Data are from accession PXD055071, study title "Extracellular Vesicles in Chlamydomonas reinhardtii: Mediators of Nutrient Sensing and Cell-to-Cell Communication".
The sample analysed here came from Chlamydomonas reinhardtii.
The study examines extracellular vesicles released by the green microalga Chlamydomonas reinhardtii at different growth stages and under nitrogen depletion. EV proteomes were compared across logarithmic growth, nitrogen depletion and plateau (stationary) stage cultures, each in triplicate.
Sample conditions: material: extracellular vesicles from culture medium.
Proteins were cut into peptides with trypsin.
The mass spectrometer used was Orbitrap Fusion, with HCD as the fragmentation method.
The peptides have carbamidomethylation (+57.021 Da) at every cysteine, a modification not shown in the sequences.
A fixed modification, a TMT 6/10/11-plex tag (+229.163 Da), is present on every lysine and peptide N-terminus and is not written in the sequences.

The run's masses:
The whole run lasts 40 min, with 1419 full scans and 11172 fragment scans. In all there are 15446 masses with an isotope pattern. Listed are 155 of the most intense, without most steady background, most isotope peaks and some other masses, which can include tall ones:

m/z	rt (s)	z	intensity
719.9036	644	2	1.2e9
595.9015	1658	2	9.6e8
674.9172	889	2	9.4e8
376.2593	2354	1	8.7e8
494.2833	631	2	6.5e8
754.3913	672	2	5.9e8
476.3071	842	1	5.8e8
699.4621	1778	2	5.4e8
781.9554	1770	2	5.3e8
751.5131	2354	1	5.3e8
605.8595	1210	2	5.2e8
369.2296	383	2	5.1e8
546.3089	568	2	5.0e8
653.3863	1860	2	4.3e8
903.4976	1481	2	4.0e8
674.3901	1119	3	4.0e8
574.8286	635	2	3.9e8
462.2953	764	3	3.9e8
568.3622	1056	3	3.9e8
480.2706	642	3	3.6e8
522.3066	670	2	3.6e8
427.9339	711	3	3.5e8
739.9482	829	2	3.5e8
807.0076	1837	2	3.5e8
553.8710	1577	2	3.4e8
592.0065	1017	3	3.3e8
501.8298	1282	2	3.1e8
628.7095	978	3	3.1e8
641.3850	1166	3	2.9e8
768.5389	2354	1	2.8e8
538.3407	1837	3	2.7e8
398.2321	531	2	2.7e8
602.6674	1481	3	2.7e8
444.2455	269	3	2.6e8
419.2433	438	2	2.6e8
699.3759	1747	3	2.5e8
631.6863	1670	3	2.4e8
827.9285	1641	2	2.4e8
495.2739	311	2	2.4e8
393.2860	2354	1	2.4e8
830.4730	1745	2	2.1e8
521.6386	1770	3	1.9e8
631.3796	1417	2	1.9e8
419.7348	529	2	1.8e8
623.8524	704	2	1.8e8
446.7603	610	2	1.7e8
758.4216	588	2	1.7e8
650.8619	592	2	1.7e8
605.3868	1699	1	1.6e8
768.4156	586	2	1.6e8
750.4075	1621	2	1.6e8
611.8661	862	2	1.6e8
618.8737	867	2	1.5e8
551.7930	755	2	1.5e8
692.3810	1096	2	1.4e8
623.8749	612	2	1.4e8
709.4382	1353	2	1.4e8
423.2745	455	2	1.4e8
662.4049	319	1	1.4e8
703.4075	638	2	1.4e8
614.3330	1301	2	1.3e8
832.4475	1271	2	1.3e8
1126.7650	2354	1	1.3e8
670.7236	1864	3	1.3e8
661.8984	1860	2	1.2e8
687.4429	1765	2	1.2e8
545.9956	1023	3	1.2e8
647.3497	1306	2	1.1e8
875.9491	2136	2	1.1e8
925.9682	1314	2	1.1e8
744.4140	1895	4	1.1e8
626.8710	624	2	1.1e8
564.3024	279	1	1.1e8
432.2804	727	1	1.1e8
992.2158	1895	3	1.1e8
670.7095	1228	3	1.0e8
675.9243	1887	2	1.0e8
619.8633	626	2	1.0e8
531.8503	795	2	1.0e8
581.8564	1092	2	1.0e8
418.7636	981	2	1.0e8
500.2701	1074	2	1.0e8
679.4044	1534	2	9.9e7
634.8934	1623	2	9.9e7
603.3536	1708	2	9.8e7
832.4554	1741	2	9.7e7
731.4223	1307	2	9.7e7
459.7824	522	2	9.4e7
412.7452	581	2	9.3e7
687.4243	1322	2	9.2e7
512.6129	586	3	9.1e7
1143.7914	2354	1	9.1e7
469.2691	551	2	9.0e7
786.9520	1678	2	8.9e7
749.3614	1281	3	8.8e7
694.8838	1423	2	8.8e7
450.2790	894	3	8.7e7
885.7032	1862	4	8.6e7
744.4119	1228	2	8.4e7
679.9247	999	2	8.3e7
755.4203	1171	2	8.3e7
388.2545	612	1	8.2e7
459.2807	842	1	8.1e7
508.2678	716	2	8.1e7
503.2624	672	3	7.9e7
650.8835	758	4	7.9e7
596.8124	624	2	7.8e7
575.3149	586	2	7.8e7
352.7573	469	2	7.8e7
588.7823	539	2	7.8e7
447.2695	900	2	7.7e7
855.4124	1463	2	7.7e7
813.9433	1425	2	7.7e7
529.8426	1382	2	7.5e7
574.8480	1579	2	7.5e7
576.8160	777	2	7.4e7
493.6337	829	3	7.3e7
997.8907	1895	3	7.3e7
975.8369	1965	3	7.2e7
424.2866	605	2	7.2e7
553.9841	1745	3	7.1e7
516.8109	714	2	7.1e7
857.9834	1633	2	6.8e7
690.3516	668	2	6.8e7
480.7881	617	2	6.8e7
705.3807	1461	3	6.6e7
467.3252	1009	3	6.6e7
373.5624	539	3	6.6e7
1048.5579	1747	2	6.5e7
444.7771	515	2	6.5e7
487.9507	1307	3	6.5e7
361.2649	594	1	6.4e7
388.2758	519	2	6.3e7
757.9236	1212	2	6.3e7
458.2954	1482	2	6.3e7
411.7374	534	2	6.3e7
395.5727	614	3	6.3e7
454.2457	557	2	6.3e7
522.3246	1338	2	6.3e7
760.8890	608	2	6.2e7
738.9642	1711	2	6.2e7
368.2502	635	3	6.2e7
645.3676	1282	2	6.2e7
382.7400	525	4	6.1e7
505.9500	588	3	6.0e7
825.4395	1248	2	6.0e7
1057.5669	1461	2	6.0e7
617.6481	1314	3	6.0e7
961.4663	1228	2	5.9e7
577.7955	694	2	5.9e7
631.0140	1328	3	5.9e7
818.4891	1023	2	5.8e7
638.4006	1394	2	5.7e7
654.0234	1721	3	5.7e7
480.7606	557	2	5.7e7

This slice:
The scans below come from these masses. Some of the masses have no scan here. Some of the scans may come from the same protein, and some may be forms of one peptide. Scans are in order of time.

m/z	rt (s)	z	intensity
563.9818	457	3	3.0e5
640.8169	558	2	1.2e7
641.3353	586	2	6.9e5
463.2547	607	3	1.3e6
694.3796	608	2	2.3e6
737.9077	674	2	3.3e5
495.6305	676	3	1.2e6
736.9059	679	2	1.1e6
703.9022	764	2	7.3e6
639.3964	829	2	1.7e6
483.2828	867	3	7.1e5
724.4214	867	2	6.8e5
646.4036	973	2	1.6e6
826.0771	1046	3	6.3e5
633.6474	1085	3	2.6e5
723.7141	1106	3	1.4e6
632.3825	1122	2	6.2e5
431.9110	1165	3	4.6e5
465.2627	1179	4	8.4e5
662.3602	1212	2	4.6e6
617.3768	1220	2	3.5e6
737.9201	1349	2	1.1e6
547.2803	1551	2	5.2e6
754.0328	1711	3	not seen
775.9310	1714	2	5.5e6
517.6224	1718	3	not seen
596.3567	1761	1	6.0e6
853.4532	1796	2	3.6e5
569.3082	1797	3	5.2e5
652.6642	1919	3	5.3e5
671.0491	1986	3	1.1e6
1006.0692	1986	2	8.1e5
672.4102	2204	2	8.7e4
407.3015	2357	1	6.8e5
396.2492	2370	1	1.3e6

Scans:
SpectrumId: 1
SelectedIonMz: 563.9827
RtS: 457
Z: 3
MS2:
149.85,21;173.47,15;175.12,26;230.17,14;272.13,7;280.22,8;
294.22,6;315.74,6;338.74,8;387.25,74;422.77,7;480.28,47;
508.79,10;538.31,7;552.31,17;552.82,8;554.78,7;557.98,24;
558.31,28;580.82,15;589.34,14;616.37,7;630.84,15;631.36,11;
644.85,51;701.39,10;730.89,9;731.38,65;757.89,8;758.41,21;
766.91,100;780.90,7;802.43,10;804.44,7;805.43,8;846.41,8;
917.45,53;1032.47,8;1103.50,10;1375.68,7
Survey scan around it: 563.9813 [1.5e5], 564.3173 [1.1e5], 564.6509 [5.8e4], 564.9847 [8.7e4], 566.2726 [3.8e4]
Top hit: KADADGSGQLNR
Conf.: secure
From: EF-hand domain-containing protein (CHLRE_07g347050v5, A0A2K3DL29)
Fragment assignments: y1 (175.12) | cleaved tag (230.17) | y2-NH3 (272.13) | b1++ (294.22) | b3++ (387.25) | b4++ (422.77) | b5++ (480.28) | b6++ (508.79) | b7++ (552.31) | precursor-H2O+++ (557.98) | precursor-NH3+++ (558.31) | b8++ (580.82) | b9++ (644.85) | b10++ (701.39) | y7 (731.38) | b11++ (758.41) | y8 (846.41) | y9 (917.45) | y10 (1032.47) | y11 (1103.50)

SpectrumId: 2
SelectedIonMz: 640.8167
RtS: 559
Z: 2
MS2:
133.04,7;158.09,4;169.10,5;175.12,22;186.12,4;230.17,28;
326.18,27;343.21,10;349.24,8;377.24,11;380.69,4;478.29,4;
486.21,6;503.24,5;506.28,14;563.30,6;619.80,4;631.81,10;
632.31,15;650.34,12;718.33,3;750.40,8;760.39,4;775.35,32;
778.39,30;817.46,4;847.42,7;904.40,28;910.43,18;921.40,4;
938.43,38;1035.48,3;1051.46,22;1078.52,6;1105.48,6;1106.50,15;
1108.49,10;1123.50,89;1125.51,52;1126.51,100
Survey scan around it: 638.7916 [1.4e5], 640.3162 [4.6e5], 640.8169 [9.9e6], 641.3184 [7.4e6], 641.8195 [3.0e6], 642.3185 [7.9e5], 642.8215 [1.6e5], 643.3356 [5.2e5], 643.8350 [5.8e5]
Top hit: FEGSQCPAR
Conf.: secure
From: Uncharacterized protein (CHLRE_06g260950v5, A0A2K3DMQ6)
Fragment assignments: immonium C(cam) (133.04) | y1-NH3 (158.09) | int. PA (169.10) | y1 (175.12) | cleaved tag (230.17) | y3-NH3 (326.18) | y3 (343.21) | a1 (349.24) | b1 (377.24) | a2 (478.29) | y4-NH3 (486.21) | y4 (503.24) | b2 (506.28) | b3 (563.30) | precursor-H2O++ (631.81) | precursor-H2O++ iso1 (632.31) | b4 (650.34) | y6 (718.33) | a5 (750.40) | b5-H2O (760.39) | y7 (775.35) | b5 (778.39) | y8 (904.40) | a6 (910.43) | b6-NH3 (921.40) | b6 (938.43) | b7 (1035.48)

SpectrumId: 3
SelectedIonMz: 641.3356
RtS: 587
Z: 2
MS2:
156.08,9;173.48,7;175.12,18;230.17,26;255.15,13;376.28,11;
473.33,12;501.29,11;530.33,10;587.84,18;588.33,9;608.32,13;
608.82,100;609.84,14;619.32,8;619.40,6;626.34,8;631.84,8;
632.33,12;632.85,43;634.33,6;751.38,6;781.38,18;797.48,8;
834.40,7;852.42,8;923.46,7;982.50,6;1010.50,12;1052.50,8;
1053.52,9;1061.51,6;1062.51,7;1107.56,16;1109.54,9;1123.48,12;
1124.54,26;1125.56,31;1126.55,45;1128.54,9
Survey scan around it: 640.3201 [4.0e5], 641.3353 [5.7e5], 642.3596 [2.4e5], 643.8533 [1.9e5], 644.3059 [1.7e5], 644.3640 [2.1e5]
Top hit: GVDSYTASPR
Conf.: secure
From: C-type lectin domain-containing protein (CHLRE_06g309951v5, A0A2K3DRP3)
Fragment assignments: y1 (175.12) | cleaved tag (230.17) | y2-NH3 (255.15) | b3 (501.29) | b4 (588.33) | precursor-H2O++ (632.33) | b5 (751.38) | y7 (781.38) | b6 (852.42) | b7 (923.46) | a8 (982.50) | b8 (1010.50) | b9 (1107.56)

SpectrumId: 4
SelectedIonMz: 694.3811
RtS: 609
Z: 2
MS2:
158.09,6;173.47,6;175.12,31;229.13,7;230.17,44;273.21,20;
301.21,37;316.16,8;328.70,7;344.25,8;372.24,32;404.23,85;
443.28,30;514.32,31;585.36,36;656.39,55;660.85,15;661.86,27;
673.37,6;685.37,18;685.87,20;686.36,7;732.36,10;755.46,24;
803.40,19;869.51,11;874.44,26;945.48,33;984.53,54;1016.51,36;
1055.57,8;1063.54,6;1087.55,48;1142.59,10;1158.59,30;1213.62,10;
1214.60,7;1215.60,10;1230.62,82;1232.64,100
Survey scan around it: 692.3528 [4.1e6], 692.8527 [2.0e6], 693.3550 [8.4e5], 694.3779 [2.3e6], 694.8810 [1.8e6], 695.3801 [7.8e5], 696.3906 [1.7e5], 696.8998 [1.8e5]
Top hit: AAAAAAVNDASAR
Conf.: secure
From: C-type lectin domain-containing protein (CHLRE_06g309951v5, A0A2K3DRP3)
Fragment assignments: y1-NH3 (158.09) | y1 (175.12) | y2-NH3 (229.13) | cleaved tag (230.17) | a1 (273.21) | b1 (301.21) | y3-NH3 (316.16) | a2 (344.25) | b2 (372.24) | y4 (404.23) | b3 (443.28) | b4 (514.32) | b5 (585.36) | b6 (656.39) | precursor-H2O++ (685.37) | precursor-NH3++ (685.87) | y7 (732.36) | b7 (755.46) | y8 (803.40) | b8 (869.51) | y9 (874.44) | y10 (945.48) | b9 (984.53) | y11 (1016.51) | b10 (1055.57) | y12 (1087.55) | b11 (1142.59)

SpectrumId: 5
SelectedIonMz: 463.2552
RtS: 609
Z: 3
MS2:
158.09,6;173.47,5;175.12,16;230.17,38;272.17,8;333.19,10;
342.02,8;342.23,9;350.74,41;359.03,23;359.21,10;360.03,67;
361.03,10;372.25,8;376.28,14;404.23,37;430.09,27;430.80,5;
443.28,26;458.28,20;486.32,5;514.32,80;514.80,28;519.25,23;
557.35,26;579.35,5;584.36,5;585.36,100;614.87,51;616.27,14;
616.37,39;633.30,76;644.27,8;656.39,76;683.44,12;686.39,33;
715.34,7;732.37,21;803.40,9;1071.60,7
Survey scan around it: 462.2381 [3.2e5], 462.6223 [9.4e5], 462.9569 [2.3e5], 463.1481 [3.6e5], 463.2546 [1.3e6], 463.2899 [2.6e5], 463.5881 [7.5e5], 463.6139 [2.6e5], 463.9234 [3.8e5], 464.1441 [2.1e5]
Same neutral mass as scan 4, in a different charge state and at about the same time. Shared peaks include that scan's b3, b4, b5, b6, y1, y4, y7 and y8.
Top hit: AAAAAAVNDASAR
Conf.: secure
From: C-type lectin domain-containing protein (CHLRE_06g309951v5, A0A2K3DRP3)
Fragment assignments: y1-NH3 (158.09) | y1 (175.12) | cleaved tag (230.17) | y3 (333.19) | b2 (372.25) | y4 (404.23) | b3 (443.28) | a4 (486.32) | b4 (514.32) | y5 (519.25) | b5 (585.36) | y6-NH3 (616.27) | y6 (633.30) | b6 (656.39) | y7-NH3 (715.34) | y7 (732.37) | y8 (803.40)

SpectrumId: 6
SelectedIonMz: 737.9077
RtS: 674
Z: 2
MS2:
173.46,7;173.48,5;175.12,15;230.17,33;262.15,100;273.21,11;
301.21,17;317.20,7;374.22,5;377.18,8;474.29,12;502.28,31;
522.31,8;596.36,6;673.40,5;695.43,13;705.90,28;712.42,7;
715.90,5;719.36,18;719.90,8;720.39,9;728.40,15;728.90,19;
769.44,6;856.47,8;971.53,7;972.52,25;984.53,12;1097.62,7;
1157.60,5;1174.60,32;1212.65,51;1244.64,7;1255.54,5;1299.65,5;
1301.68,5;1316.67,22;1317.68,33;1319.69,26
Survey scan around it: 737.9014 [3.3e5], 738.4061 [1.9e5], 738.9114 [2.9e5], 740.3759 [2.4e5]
Top hit: SGQPLGSQLN(deam)SR via the M+1 peak
Conf.: favoured
Other candidates: SGQPLGSQLNSR via the M+2 peak (outside chance)
The extra dalton could be deamidation or an isotope peak.
From: Protein kinase domain-containing protein (CHLRE_02g117050v5, A0A2K3E3D1)
Fragment assignments for the first candidate: y1 (175.12) | cleaved tag (230.17) | y2 (262.15) | b1 (317.20) | b2 (374.22) | y3 (377.18) | a3 (474.29) | b3 (502.28) | b5 (712.42) | precursor-H2O++ (728.40) | precursor-H2O++ iso1 (728.90) | b6 (769.44) | b7 (856.47) | y9 (972.52) | b8 (984.53) | b9 (1097.62) | y11 (1157.60) | b10 (1212.65)

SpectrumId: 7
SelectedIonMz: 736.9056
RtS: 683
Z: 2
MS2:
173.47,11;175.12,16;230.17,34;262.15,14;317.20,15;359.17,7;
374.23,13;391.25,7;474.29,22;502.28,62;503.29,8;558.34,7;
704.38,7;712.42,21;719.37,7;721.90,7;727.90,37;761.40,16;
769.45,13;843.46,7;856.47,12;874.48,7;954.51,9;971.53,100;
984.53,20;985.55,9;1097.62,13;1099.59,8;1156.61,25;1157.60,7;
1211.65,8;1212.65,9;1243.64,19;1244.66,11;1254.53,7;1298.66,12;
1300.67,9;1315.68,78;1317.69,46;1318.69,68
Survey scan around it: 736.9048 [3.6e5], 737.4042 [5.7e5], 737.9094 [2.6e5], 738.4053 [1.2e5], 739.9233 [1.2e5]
Top hit: SGQPLGSQLNSR
Conf.: secure
From: Protein kinase domain-containing protein (CHLRE_02g117050v5, A0A2K3E3D1)
Fragment assignments: y1 (175.12) | cleaved tag (230.17) | y2 (262.15) | b1 (317.20) | y3-NH3 (359.17) | b2 (374.23) | a3 (474.29) | b3 (502.28) | b5 (712.42) | precursor-H2O++ (727.90) | y7 (761.40) | b6 (769.45) | b7 (856.47) | y8 (874.48) | y9-NH3 (954.51) | y9 (971.53) | b8 (984.53) | b9 (1097.62) | y10 (1099.59) | y11 (1156.61) | b10 (1211.65) | b10 iso1 (1212.65)

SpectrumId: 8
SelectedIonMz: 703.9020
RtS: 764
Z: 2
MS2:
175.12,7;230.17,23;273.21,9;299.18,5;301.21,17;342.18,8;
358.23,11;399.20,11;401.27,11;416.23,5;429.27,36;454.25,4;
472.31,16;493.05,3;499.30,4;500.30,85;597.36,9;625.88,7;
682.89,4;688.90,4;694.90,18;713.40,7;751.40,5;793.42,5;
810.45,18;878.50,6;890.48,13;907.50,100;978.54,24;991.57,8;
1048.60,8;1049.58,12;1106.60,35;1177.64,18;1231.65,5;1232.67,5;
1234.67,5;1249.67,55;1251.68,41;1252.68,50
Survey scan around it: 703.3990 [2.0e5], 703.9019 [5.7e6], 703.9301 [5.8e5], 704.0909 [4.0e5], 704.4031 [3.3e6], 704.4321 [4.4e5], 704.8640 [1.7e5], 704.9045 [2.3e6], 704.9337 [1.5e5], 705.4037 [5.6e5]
Top hit: AGAAPPPSLGPSR
Conf.: secure
From: Guanosine nucleotide diphosphate dissociation inhibitor (CHLRE_09g388467v5, A8J146)
Fragment assignments: y1 (175.12) | cleaved tag (230.17) | a1 (273.21) | b1 (301.21) | y3-NH3 (342.18) | b2 (358.23) | y4-NH3 (399.20) | a3 (401.27) | y4 (416.23) | b3 (429.27) | y9++ (454.25) | a4 (472.31) | b4 (500.30) | b5 (597.36) | y7 (713.40) | y8-NH3 (793.42) | y8 (810.45) | b8 (878.50) | y9-NH3 (890.48) | y9 (907.50) | y10 (978.54) | b9 (991.57) | b10 (1048.60) | y11 (1049.58) | y12 (1106.60)

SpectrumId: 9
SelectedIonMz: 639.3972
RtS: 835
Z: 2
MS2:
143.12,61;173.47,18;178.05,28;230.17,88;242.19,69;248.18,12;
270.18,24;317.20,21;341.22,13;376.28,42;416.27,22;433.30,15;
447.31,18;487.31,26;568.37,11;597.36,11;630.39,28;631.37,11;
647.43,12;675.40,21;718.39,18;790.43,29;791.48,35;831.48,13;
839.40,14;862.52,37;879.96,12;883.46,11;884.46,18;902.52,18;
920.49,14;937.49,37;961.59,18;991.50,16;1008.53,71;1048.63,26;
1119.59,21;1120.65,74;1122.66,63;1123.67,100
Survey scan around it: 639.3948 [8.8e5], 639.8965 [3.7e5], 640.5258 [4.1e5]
Top hit: SVAGSSLAK
Conf.: secure
From: Arginine biosynthesis bifunctional protein ArgJ, chloroplastic (CHLRE_16g694850v5, A0A2K3CSB8)
Fragment assignments: cleaved tag (230.17) | b1 (317.20) | y1 (376.28) | b2 (416.27) | y2 (447.31) | b3 (487.31) | precursor-H2O++ (630.39) | b5 (631.37) | y4 (647.43) | b6 (718.39) | y6 (791.48) | b7 (831.48) | y7 (862.52) | b8 (902.52) | y8 (961.59)

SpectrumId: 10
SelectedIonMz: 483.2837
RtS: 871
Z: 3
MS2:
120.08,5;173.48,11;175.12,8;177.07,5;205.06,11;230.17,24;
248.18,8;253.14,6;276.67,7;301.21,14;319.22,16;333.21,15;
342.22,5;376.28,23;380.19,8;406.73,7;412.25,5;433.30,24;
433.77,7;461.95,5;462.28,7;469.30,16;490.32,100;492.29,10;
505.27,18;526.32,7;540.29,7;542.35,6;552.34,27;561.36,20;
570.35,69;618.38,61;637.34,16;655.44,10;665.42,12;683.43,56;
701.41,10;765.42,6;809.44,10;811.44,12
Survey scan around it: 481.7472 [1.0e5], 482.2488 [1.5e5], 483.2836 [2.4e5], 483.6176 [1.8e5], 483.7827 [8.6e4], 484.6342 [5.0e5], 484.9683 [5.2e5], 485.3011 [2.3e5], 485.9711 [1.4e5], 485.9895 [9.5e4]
Top hit: APATLM(ox)GAGGK
Conf.: secure
From: Uncharacterized protein (CHLRE_02g095125v5, A0A2K3E1T9)
Fragment assignments: int. M(ox)G-CO (177.07) | int. M(ox)G (205.06) | cleaved tag (230.17) | b1 (301.21) | y1 (376.28) | y2 (433.30) | precursor-CH4SO+++ (461.95) | precursor-CH4SO+++ iso1 (462.28) | b3 (469.30) | y3 (490.32) | a4 (542.35) | b4-H2O (552.34) | y4 (561.36) | b4 (570.35) | y5 (618.38) | a5 (655.44) | b5-H2O (665.42) | b5 (683.43) | y6-CH4SO (701.41) | y6 (765.42)

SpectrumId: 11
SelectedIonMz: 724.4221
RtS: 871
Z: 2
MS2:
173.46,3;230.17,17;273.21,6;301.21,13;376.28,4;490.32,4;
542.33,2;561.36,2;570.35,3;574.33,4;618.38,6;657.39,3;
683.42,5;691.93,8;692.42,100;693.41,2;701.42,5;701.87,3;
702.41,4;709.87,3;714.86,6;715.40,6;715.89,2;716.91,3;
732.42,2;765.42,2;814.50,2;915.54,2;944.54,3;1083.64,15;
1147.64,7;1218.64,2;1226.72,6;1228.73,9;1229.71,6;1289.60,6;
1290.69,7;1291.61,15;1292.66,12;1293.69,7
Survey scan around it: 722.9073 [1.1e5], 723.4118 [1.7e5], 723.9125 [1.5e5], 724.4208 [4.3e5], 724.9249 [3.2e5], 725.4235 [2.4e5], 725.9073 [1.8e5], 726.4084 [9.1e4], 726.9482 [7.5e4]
The same neutral mass as scan 10, at another charge and at about the same time. The peaks in common include scan 10's b1, b4, b5, y1, y3, y4, y5 and y6.
Top hit: APATLM(ox)GAGGK
Conf.: secure
From: Uncharacterized protein (CHLRE_02g095125v5, A0A2K3E1T9)
Fragment assignments: cleaved tag (230.17) | a1 (273.21) | b1 (301.21) | y1 (376.28) | y3 (490.32) | y4 (561.36) | b4 (570.35) | y5 (618.38) | b5 (683.42) | precursor-CH4SO++ (692.42) | y6-CH4SO (701.42) | y6 (765.42) | y7-CH4SO (814.50) | y8-CH4SO (915.54) | y10-CH4SO (1083.64) | y10 (1147.64)

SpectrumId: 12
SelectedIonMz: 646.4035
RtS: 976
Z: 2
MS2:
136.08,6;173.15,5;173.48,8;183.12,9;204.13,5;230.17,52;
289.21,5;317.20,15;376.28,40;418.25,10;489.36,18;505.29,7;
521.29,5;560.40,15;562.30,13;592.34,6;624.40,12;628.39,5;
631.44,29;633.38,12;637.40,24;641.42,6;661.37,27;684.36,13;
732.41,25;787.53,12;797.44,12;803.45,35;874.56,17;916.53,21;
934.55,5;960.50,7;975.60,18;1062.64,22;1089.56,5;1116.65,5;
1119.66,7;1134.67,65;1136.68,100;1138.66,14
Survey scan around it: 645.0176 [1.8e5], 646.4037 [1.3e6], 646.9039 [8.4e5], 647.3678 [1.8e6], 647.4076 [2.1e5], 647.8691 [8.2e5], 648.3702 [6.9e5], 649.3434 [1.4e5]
Top hit: STSGVAALK
Conf.: secure
From: Uncharacterized protein (CHLRE_02g095125v5, A0A2K3E1T9)
Fragment assignments: cleaved tag (230.17) | a1 (289.21) | b1 (317.20) | y1 (376.28) | b2 (418.25) | y2 (489.36) | b3 (505.29) | y3 (560.40) | b4 (562.30) | y4 (631.44) | a5 (633.38) | precursor-H2O++ (637.40) | b5 (661.37) | b6 (732.41) | y6 (787.53) | b7 (803.45) | y7 (874.56) | b8 (916.53) | y8 (975.60)

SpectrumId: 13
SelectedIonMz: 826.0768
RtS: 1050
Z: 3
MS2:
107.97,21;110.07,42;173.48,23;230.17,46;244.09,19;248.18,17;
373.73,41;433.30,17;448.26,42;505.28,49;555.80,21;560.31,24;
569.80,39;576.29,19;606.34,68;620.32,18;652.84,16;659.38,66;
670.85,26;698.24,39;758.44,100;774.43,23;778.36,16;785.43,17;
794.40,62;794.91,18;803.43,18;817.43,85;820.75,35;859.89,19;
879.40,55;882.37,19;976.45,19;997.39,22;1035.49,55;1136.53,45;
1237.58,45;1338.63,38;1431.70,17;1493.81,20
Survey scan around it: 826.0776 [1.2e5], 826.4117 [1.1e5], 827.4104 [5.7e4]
Top hit: AVCVVHNETTTGVTSDIAGCR
Conf.: secure
From: Aminotransferase class V domain-containing protein (CHLRE_01g005150v5, A8JFY9)
Fragment assignments: immonium H (110.07) | cleaved tag (230.17) | int. NE (244.09) | b6++ (448.26) | b7++ (505.28) | b3 (560.31) | b8++ (569.80) | y5 (576.29) | b9++ (620.32) | b4 (659.38) | b10++ (670.85) | b5 (758.44) | y7 (778.36) | y16++ (859.89) | y8 (879.40) | y10 (1035.49) | y11 (1136.53) | y12 (1237.58) | y13 (1338.63)

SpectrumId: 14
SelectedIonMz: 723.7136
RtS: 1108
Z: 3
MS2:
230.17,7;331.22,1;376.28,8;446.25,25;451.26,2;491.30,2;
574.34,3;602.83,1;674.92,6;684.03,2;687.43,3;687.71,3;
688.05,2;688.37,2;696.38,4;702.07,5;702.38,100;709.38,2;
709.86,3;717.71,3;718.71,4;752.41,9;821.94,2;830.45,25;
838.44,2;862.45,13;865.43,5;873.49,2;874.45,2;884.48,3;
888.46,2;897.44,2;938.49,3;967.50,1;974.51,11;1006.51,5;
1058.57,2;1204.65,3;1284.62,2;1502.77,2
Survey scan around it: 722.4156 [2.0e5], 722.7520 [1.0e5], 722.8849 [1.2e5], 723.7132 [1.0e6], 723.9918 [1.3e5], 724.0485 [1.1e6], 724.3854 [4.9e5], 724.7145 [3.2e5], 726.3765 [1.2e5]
Top hit: TDPTTRPSFGEIM(ox)DK
Conf.: probable
From: Protein kinase domain-containing protein (CHLRE_02g117050v5, A0A2K3E3D1)
Fragment assignments: cleaved tag (230.17) | b1 (331.22) | y1 (376.28) | b2 (446.25) | b6++ (451.26) | y2 (491.30) | y4-CH4SO (687.43) | precursor-CH4SO+++ (702.38) | b11++ (709.86) | precursor-H2O+++ (717.71) | y13-CH4SO++ (830.45) | y13++ (862.45) | y6-CH4SO (873.49) | b6-NH3 (884.48) | b14++ (897.44)

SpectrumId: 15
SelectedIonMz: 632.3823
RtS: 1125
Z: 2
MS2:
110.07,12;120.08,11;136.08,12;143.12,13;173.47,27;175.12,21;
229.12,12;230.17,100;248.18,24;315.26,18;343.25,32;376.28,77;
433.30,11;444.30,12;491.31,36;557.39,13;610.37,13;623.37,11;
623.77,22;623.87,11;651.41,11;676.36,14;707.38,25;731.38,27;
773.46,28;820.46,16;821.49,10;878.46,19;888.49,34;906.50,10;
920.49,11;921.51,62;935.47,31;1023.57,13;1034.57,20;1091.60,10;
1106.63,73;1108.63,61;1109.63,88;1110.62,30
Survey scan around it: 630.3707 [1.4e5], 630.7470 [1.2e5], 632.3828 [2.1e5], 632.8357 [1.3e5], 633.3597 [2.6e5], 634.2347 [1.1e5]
Top hit: LTLTDDK
Conf.: secure
From: Uncharacterized protein (CHLRE_17g746247v5, A0A2K3CS39)
Fragment assignments: cleaved tag (230.17) | a1 (315.26) | b1 (343.25) | y1 (376.28) | b2 (444.30) | y2 (491.31) | b3 (557.39) | precursor-H2O++ (623.37) | precursor-NH3++ (623.87) | y4 (707.38) | b5 (773.46) | y5 (820.46) | b6 (888.49) | y6 (921.51)

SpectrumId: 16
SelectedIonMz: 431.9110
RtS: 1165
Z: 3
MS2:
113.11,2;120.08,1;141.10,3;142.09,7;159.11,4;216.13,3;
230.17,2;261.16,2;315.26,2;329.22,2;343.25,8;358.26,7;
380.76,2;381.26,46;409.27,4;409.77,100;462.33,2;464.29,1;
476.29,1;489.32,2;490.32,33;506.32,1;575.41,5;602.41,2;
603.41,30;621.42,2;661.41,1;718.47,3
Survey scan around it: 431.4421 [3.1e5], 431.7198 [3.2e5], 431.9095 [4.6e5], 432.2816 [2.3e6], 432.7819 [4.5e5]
Top hit: LYHESLFR
Conf.: probable
From: Guanosine nucleotide diphosphate dissociation inhibitor (CHLRE_09g388467v5, A8J146)
Fragment assignments: immonium F (120.08) | cleaved tag (230.17) | a1 (315.26) | b1 (343.25) | b2 (506.32)

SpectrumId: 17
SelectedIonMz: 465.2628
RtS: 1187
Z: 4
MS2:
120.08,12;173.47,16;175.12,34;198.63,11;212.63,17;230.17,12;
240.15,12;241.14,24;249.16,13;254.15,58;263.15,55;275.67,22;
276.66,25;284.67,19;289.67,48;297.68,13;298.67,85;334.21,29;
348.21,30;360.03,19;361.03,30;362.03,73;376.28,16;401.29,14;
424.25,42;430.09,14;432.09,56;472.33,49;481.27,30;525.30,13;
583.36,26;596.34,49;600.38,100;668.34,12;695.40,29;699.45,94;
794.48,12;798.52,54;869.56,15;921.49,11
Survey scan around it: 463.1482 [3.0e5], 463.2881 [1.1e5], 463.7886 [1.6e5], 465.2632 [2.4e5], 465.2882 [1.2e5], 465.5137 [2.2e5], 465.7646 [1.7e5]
Top hit: NHLFVPGPVNIHER
Conf.: probable
From: Aminotransferase class V domain-containing protein (CHLRE_01g005150v5, A8JFY9)
Fragment assignments: immonium F (120.08) | y1 (175.12) | cleaved tag (230.17) | b2++ (241.14) | b3++ (297.68) | b2 (481.27) | y5 (668.34) | y8 (921.49)
Apparently also in the isolation window: GHTAVVQALLR [z=3] - y3 (401.29) | b2 (424.25) | y4 (472.33) | b3 (525.30) | b4 (596.34) | y5 (600.38) | b5 (695.40) | y6 (699.45) | b6 (794.48) | y7 (798.52) | y8 (869.56)

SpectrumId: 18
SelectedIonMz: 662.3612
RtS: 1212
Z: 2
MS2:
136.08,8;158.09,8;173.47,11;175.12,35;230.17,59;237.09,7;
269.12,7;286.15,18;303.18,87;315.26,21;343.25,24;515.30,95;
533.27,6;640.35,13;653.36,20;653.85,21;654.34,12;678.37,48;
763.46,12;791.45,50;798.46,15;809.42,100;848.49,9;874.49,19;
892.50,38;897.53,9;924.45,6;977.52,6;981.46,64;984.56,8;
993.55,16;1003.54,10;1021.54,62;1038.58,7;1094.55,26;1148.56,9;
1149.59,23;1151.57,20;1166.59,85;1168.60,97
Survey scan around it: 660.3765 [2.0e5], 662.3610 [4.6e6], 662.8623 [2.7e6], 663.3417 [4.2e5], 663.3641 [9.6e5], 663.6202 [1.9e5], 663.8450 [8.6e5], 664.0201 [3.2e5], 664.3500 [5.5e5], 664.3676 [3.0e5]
Top hit: IGDYLTEQR
Conf.: secure
From: C-type lectin domain-containing protein (CHLRE_06g309951v5, A0A2K3DRP3)
Fragment assignments: immonium Y (136.08) | y1-NH3 (158.09) | y1 (175.12) | cleaved tag (230.17) | y2-NH3 (286.15) | y2 (303.18) | a1 (315.26) | b1 (343.25) | b3 (515.30) | y4 (533.27) | precursor-H2O++ (653.36) | precursor-NH3++ (653.85) | b4 (678.37) | a5 (763.46) | b5 (791.45) | y6 (809.42) | b6-H2O (874.49) | b6 (892.50) | y7 (924.45) | y8 (981.46) | a7 (993.55) | b7-H2O (1003.54) | b7 (1021.54)

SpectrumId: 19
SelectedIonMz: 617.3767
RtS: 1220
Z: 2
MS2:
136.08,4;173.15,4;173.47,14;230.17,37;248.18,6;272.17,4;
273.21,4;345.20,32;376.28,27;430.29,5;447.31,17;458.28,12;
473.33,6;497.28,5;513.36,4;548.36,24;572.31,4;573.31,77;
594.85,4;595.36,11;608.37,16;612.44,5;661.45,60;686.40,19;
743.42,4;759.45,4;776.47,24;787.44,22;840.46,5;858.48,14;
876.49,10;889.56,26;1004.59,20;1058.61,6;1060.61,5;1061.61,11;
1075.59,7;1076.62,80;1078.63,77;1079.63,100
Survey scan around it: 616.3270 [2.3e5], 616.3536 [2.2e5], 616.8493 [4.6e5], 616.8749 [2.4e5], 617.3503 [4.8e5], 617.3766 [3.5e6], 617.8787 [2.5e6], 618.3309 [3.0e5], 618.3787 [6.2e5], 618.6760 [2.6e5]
Top hit: DLDLTAK
Conf.: secure
From: Guanosine nucleotide diphosphate dissociation inhibitor (CHLRE_09g388467v5, A8J146)
Fragment assignments: cleaved tag (230.17) | b1 (345.20) | y1 (376.28) | a2 (430.29) | y2 (447.31) | b2 (458.28) | y3 (548.36) | b3 (573.31) | precursor-H2O++ (608.37) | y4 (661.45) | b4 (686.40) | y5-NH3 (759.45) | y5 (776.47) | b5 (787.44) | b6-H2O (840.46) | b6 (858.48) | y6 (889.56)

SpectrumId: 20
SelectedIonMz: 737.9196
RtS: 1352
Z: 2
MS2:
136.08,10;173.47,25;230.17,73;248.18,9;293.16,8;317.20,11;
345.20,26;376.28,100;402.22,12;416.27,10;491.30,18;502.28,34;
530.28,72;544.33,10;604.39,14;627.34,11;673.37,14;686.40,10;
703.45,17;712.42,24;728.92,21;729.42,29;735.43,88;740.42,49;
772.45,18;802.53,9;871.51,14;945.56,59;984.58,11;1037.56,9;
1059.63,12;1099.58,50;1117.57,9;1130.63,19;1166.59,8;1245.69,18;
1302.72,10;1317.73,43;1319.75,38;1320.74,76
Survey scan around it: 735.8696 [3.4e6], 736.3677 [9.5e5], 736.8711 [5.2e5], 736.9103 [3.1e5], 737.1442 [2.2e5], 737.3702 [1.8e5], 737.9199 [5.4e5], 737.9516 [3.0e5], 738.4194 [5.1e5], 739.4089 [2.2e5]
Top hit: DGQPLPFDK
Conf.: secure
From: Arginine biosynthesis bifunctional protein ArgJ, chloroplastic (CHLRE_16g694850v5, A0A2K3CSB8)
Fragment assignments: cleaved tag (230.17) | a1 (317.20) | b1 (345.20) | y1 (376.28) | b2 (402.22) | y2 (491.30) | a3 (502.28) | b3 (530.28) | b4 (627.34) | a5 (712.42) | y4 (735.43) | b5 (740.42) | y6 (945.56) | y8 (1130.63)

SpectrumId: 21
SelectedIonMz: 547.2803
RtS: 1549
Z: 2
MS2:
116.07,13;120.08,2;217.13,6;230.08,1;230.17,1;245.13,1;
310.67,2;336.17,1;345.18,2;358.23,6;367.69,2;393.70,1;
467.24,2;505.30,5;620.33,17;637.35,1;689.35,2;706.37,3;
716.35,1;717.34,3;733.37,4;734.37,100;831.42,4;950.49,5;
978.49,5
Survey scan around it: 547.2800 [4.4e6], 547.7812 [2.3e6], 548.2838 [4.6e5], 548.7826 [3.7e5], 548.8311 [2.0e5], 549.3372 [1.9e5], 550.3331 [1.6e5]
Top hit: QFDNPFP
Conf.: secure
From: Uncharacterized protein (CHLRE_06g260950v5, A0A2K3DMQ6)
Fragment assignments: y1 (116.07) | immonium F (120.08) | int. DN (230.08) | cleaved tag (230.17) | y2-H2O (245.13) | b1 (358.23) | b2 (505.30) | b3 (620.33) | a4 (706.37) | b4-H2O (716.35) | b4-NH3 (717.34) | b4 (734.37) | b5 (831.42) | a6 (950.49) | b6 (978.49)

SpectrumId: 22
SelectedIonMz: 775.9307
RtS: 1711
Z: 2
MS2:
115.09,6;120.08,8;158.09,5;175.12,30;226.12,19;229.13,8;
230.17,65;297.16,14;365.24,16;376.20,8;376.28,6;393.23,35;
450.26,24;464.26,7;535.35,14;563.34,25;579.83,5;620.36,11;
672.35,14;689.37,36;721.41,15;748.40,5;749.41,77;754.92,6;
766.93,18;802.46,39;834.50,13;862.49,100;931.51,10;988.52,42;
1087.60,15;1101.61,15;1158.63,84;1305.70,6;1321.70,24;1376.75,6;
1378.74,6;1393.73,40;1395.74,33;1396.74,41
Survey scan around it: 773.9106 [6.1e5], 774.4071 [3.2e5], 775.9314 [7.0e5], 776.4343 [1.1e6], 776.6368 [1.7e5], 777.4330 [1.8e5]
Top hit: YGLGELPQAFAR
Conf.: secure
From: Guanosine nucleotide diphosphate dissociation inhibitor (CHLRE_09g388467v5, A8J146)
Fragment assignments: immonium F (120.08) | y1-NH3 (158.09) | y1 (175.12) | int. PQ (226.12) | y2-NH3 (229.13) | cleaved tag (230.17) | int. PQA (297.16) | a1 (365.24) | y3-NH3 (376.20) | b1 (393.23) | b2 (450.26) | y4 (464.26) | a3 (535.35) | b3 (563.34) | b4 (620.36) | y6-NH3 (672.35) | y6 (689.37) | a5 (721.41) | b5 (749.41) | precursor-H2O++ (766.93) | y7 (802.46) | a6 (834.50) | b6 (862.49) | y8 (931.51) | y9 (988.52) | b8 (1087.60) | y10 (1101.61) | b9 (1158.63) | b10 (1305.70) | b11 (1376.75)

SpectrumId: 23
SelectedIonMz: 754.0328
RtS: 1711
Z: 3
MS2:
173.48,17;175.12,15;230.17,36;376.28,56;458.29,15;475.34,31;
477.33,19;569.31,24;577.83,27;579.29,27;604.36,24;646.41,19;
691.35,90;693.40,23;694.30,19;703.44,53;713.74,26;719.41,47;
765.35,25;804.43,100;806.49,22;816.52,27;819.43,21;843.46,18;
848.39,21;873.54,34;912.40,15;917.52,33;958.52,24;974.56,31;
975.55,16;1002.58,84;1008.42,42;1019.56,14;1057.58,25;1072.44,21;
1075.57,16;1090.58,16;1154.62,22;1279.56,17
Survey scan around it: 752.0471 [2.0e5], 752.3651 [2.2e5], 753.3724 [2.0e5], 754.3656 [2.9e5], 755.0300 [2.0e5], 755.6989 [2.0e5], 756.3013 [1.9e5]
Top hit: SSTGELLGTLCM(ox)ADFQER
Conf.: secure
From: Protein kinase domain-containing protein (CHLRE_02g117050v5, A0A2K3E3D1)
Fragment assignments: y1 (175.12) | cleaved tag (230.17) | y4 (579.29) | b5 (691.35) | y6 (765.35) | b6 (804.43) | y7-CH4SO (848.39) | y7 (912.40) | b7 (917.52) | y8-CH4SO (1008.42) | b9-H2O (1057.58) | b9 (1075.57)

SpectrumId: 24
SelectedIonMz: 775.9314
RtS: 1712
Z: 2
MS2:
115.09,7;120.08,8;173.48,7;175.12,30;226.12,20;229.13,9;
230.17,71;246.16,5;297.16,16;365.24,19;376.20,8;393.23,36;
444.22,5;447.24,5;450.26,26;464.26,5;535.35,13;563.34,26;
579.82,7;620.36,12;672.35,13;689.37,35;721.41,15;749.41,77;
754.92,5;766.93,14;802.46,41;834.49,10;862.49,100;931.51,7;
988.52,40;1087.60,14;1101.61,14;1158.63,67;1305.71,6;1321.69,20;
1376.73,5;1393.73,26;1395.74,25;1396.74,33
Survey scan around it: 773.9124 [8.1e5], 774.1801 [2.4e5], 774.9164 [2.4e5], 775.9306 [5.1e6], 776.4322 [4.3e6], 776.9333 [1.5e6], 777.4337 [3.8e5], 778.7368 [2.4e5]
Same precursor as scan 22 and at about the same time. The peaks in common include scan 22's b11, y1, y4, y6, y7, y8, y9 and y10.
Top hit: YGLGELPQAFAR
Conf.: secure
From: Guanosine nucleotide diphosphate dissociation inhibitor (CHLRE_09g388467v5, A8J146)
Fragment assignments: immonium F (120.08) | y1 (175.12) | int. PQ (226.12) | y2-NH3 (229.13) | cleaved tag (230.17) | y2 (246.16) | int. PQA (297.16) | a1 (365.24) | y3-NH3 (376.20) | b1 (393.23) | int. PQAF (444.22) | y4-NH3 (447.24) | b2 (450.26) | y4 (464.26) | a3 (535.35) | b3 (563.34) | y11++ (579.82) | b4 (620.36) | y6-NH3 (672.35) | y6 (689.37) | a5 (721.41) | b5 (749.41) | precursor-H2O++ (766.93) | y7 (802.46) | a6 (834.49) | b6 (862.49) | y8 (931.51) | y9 (988.52) | b8 (1087.60) | y10 (1101.61) | b9 (1158.63) | b10 (1305.71) | b11 (1376.73)

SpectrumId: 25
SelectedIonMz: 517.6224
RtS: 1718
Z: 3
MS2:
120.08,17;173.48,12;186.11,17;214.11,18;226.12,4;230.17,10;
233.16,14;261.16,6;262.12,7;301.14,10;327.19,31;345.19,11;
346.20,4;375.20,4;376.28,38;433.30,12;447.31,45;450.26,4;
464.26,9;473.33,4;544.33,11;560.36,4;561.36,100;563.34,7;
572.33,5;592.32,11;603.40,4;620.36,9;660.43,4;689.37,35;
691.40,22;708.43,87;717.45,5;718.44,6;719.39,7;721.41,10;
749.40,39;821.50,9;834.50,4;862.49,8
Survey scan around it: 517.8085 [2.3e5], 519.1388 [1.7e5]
The same neutral mass as scan 22, at another charge and at about the same time. Recurring here: that scan's b2, b3, b4, b5, b6, y4 and y6.
Top hit: YGLGELPQAFAR
Conf.: secure
From: Guanosine nucleotide diphosphate dissociation inhibitor (CHLRE_09g388467v5, A8J146)
Fragment assignments: immonium F (120.08) | cleaved tag (230.17) | y6++ (345.19) | b2 (450.26) | y4 (464.26) | b3 (563.34) | y5 (592.32) | b4 (620.36) | y6 (689.37) | a5 (721.41) | b5 (749.40) | a6 (834.50) | b6 (862.49)

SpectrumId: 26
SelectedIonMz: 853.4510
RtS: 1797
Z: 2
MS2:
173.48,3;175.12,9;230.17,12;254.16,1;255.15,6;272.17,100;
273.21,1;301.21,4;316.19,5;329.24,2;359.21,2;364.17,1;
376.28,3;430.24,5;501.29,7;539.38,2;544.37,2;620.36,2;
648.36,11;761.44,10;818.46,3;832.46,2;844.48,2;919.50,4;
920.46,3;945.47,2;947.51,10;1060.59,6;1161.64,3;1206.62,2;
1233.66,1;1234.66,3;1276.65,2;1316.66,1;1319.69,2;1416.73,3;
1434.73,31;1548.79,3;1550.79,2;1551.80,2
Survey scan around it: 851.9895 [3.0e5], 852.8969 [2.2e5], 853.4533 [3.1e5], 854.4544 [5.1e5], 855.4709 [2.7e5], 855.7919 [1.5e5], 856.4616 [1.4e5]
Top hit: AEAFIGELTGTDPR
Conf.: secure
From: Malate dehydrogenase (CHLRE_10g423250v5, A8ICG9)
Fragment assignments: y1 (175.12) | cleaved tag (230.17) | y2-H2O (254.16) | y2-NH3 (255.15) | y2 (272.17) | a1 (273.21) | b1 (301.21) | b2 (430.24) | b3 (501.29) | a4 (620.36) | b4 (648.36) | b5 (761.44) | b6 (818.46) | y9 (945.47) | b7 (947.51) | b8 (1060.59) | b9 (1161.64) | y12 (1276.65) | b11 (1319.69) | b12-H2O (1416.73) | b12 (1434.73)

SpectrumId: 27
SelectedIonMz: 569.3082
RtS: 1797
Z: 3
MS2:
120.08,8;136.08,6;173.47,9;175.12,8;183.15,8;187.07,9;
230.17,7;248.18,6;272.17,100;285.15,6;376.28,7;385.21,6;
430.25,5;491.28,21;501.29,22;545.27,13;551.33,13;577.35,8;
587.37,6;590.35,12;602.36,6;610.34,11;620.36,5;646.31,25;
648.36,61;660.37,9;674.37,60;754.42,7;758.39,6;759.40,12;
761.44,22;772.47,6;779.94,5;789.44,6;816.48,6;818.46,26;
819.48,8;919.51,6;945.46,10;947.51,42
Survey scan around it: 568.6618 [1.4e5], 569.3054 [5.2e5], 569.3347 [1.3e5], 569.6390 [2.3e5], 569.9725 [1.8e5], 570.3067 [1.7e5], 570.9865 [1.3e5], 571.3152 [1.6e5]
Same neutral mass as scan 26, at another charge and at about the same time. The peaks in common include that scan's b3, b4, b5, b6, b7, y1, y2 and y9.
Top hit: AEAFIGELTGTDPR
Conf.: probable
From: Malate dehydrogenase (CHLRE_10g423250v5, A8ICG9)
Fragment assignments: immonium F (120.08) | y1 (175.12) | int. GE (187.07) | cleaved tag (230.17) | y2 (272.17) | b2 (430.25) | b3 (501.29) | y5 (545.27) | a4 (620.36) | y6 (646.31) | b4 (648.36) | y7 (759.40) | b5 (761.44) | b6 (818.46) | a7 (919.51) | y9 (945.46) | b7 (947.51)

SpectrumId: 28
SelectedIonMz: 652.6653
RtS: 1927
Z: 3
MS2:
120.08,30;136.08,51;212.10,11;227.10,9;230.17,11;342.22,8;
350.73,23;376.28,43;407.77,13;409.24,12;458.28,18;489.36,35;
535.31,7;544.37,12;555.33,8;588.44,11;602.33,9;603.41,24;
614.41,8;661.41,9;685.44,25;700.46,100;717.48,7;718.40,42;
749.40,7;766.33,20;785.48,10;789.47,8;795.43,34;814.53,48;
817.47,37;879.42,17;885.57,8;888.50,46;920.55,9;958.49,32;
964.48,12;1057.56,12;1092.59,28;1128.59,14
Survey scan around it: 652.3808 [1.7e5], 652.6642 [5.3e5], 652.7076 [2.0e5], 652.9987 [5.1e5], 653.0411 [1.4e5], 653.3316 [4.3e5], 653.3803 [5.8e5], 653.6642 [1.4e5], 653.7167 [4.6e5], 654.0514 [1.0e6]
Top hit: M(ox)MEEIITNFEAVQR
Conf.: uncertain
Other candidates: MM(ox)EEIITNFEAVQR (outside chance)
Too few site-determining ions to place the modification firmly.
From: Uncharacterized protein (CHLRE_06g260950v5, A0A2K3DMQ6)
Fragment assignments for the first candidate: immonium F (120.08) | cleaved tag (230.17) | y5 (602.33) | y6 (749.40) | b4 (766.33) | b5 (879.42) | y8 (964.48)

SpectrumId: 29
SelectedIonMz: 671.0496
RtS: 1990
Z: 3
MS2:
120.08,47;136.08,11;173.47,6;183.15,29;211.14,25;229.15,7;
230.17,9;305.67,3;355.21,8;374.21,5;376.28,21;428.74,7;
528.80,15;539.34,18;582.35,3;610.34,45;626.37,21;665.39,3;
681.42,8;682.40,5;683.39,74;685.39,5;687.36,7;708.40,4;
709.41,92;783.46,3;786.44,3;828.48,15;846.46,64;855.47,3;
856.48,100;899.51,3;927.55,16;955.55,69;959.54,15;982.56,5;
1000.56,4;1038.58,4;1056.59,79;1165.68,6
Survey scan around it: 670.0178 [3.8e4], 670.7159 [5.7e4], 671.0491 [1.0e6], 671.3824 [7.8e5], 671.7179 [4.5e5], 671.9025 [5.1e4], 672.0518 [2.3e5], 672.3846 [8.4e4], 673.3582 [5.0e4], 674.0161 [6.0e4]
Top hit: GPPEVFVPLYGSYK
Conf.: secure
From: C-type lectin domain-containing protein (CHLRE_06g309951v5, A0A2K3DRP3)
Fragment assignments: immonium F (120.08) | immonium Y (136.08) | int. PL-CO (183.15) | int. PL (211.14) | cleaved tag (230.17) | int. PLY (374.21) | y1 (376.28) | y7++ (528.80) | y2 (539.34) | a4 (582.35) | b4 (610.34) | y3 (626.37) | y4-H2O (665.39) | a5 (681.42) | y4 (683.39) | b5 (709.41) | a6 (828.48) | y5 (846.46) | b6 (856.48) | a7 (927.55) | b7 (955.55) | y6 (959.54) | y7-H2O (1038.58) | y7 (1056.59) | b9 (1165.68)

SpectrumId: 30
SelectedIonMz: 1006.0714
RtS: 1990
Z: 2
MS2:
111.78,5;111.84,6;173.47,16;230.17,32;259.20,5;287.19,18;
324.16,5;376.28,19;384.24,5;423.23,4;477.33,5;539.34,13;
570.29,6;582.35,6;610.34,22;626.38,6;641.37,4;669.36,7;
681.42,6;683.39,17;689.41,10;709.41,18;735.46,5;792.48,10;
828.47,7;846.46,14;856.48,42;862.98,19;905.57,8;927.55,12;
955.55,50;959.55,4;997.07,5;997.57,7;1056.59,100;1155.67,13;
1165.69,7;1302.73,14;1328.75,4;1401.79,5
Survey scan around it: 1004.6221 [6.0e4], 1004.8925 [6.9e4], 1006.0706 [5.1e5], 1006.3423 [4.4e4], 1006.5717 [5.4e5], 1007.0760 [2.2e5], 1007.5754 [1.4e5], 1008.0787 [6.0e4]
The same neutral mass as scan 29, at another charge and at about the same time. Recurring here: scan 29's b7, b9, y1, y2, y3, y4, y5 and y7.
Top hit: GPPEVFVPLYGSYK
Conf.: secure
From: C-type lectin domain-containing protein (CHLRE_06g309951v5, A0A2K3DRP3)
Fragment assignments: cleaved tag (230.17) | a1 (259.20) | b1 (287.19) | int. PPE (324.16) | y1 (376.28) | b2 (384.24) | int. PPEV (423.23) | y2 (539.34) | int. PPEVF (570.29) | a4 (582.35) | b4 (610.34) | y3 (626.38) | int. PPEVFV (669.36) | a5 (681.42) | y4 (683.39) | b5 (709.41) | y5 (846.46) | b6 (856.48) | y13++ (862.98) | a7 (927.55) | b7 (955.55) | precursor-H2O++ (997.07) | precursor-H2O++ iso1 (997.57) | y7 (1056.59) | y8 (1155.67) | b9 (1165.69) | y9 (1302.73) | b10 (1328.75) | y10 (1401.79)

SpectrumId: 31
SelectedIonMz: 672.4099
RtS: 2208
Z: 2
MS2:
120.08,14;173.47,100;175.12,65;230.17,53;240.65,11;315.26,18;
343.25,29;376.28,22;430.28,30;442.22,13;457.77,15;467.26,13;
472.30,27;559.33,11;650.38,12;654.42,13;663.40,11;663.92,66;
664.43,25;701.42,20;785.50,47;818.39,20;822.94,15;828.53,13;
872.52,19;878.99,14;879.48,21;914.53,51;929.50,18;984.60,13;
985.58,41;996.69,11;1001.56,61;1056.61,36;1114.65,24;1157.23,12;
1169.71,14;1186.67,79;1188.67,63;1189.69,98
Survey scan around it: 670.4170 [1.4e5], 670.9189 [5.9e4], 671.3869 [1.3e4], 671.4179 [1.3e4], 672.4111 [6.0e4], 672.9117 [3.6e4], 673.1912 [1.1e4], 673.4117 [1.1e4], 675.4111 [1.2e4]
Top hit: IESLLEAALR
Conf.: secure
From: Inositol polyphosphate-related phosphatase domain-containing protein (CHLRE_07g352400v5, A0A2K3DLD8)
Fragment assignments: y1 (175.12) | cleaved tag (230.17) | a1 (315.26) | b1 (343.25) | y4 (430.28) | b2 (472.30) | b3 (559.33) | b4-H2O (654.42) | precursor-H2O++ (663.40) | b5 (785.50) | y8 (872.52) | b6 (914.53) | b7 (985.58) | y9 (1001.56) | b8 (1056.61) | b9 (1169.71)

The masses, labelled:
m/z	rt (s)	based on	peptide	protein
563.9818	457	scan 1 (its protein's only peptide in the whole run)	KADADGSGQLNR	EF-hand domain-containing protein (A0A2K3DL29) (rests on one peptide)
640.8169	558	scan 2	FEGSQCPAR	Uncharacterized protein (A0A2K3DMQ6)
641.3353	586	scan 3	GVDSYTASPR	C-type lectin domain-containing protein (A0A2K3DRP3)
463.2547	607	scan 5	AAAAAAVNDASAR	C-type lectin domain-containing protein (A0A2K3DRP3)
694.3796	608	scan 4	AAAAAAVNDASAR	C-type lectin domain-containing protein (A0A2K3DRP3)
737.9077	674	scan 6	SGQPLGSQLN(deam)SR via the M+1 peak (uncertain)	Protein kinase domain-containing protein (A0A2K3E3D1)
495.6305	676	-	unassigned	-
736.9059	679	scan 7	SGQPLGSQLNSR	Protein kinase domain-containing protein (A0A2K3E3D1)
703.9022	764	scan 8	AGAAPPPSLGPSR	Guanosine nucleotide diphosphate dissociation inhibitor (A8J146)
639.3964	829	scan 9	SVAGSSLAK	Arginine biosynthesis bifunctional protein ArgJ, chloroplastic (A0A2K3CSB8)
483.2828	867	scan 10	APATLM(ox)GAGGK	Uncharacterized protein (A0A2K3E1T9)
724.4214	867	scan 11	APATLM(ox)GAGGK	Uncharacterized protein (A0A2K3E1T9)
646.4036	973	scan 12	STSGVAALK	Uncharacterized protein (A0A2K3E1T9)
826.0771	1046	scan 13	AVCVVHNETTTGVTSDIAGCR	Aminotransferase class V domain-containing protein (A8JFY9)
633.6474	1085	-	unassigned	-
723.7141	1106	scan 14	TDPTTRPSFGEIM(ox)DK	Protein kinase domain-containing protein (A0A2K3E3D1)
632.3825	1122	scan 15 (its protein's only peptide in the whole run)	LTLTDDK	Uncharacterized protein (A0A2K3CS39) (rests on one peptide)
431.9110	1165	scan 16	LYHESLFR	Guanosine nucleotide diphosphate dissociation inhibitor (A8J146)
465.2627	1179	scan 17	NHLFVPGPVNIHER	Aminotransferase class V domain-containing protein (A8JFY9)
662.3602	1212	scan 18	IGDYLTEQR	C-type lectin domain-containing protein (A0A2K3DRP3)
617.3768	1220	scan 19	DLDLTAK	Guanosine nucleotide diphosphate dissociation inhibitor (A8J146)
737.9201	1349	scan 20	DGQPLPFDK	Arginine biosynthesis bifunctional protein ArgJ, chloroplastic (A0A2K3CSB8)
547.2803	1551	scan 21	QFDNPFP	Uncharacterized protein (A0A2K3DMQ6)
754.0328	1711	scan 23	SSTGELLGTLCM(ox)ADFQER	Protein kinase domain-containing protein (A0A2K3E3D1)
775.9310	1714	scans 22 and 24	YGLGELPQAFAR	Guanosine nucleotide diphosphate dissociation inhibitor (A8J146)
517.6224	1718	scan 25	YGLGELPQAFAR	Guanosine nucleotide diphosphate dissociation inhibitor (A8J146)
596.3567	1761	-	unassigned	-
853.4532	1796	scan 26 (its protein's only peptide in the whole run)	AEAFIGELTGTDPR	Malate dehydrogenase (A8ICG9) (rests on one peptide)
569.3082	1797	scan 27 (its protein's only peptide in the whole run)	AEAFIGELTGTDPR	Malate dehydrogenase (A8ICG9) (rests on one peptide)
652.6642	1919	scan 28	M(ox)MEEIITNFEAVQR (site uncertain)	Uncharacterized protein (A0A2K3DMQ6)
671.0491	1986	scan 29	GPPEVFVPLYGSYK	C-type lectin domain-containing protein (A0A2K3DRP3)
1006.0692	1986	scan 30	GPPEVFVPLYGSYK	C-type lectin domain-containing protein (A0A2K3DRP3)
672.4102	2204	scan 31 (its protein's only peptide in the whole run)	IESLLEAALR	Inositol polyphosphate-related phosphatase domain-containing protein (A0A2K3DLD8) (rests on one peptide)
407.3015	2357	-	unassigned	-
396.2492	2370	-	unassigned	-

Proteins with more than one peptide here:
- Scans 2, 21 and 28: 3 peptides of Uncharacterized protein (CHLRE_06g260950v5, A0A2K3DMQ6). These scans cover residues 320-328, 519-532 and 584-590 of its 590 residues.
- Scans 3, 4, 5, 18, 29 and 30: 4 peptides of C-type lectin domain-containing protein (CHLRE_06g309951v5, A0A2K3DRP3). These scans cover residues 3734-3742, 3858-3871, 6442-6454 and 7130-7139 of its 7988 residues.
- Scans 6, 7, 14 and 23: 3 peptides of Protein kinase domain-containing protein (CHLRE_02g117050v5, A0A2K3E3D1). These scans cover residues 643-660, 962-973 and 1515-1529 of its 1539 residues.
- Scans 8, 16, 19, 22, 24 and 25: 4 peptides of Guanosine nucleotide diphosphate dissociation inhibitor (CHLRE_09g388467v5, A8J146). These scans cover residues 57-69, 210-217, 230-241 and 429-435 of its 442 residues.
- Scans 9 and 20: 2 peptides of Arginine biosynthesis bifunctional protein ArgJ, chloroplastic (CHLRE_16g694850v5, A0A2K3CSB8). These scans cover residues 357-365 and 406-414 of its 464 residues.
- Scans 10, 11 and 12: 2 peptides of Uncharacterized protein (CHLRE_02g095125v5, A0A2K3E1T9). These scans cover residues 1524-1534 and 1590-1598 of its 1902 residues.
- Scans 13 and 17: 2 peptides of Aminotransferase class V domain-containing protein (CHLRE_01g005150v5, A8JFY9). These scans cover residues 53-66 and 183-203 of its 448 residues.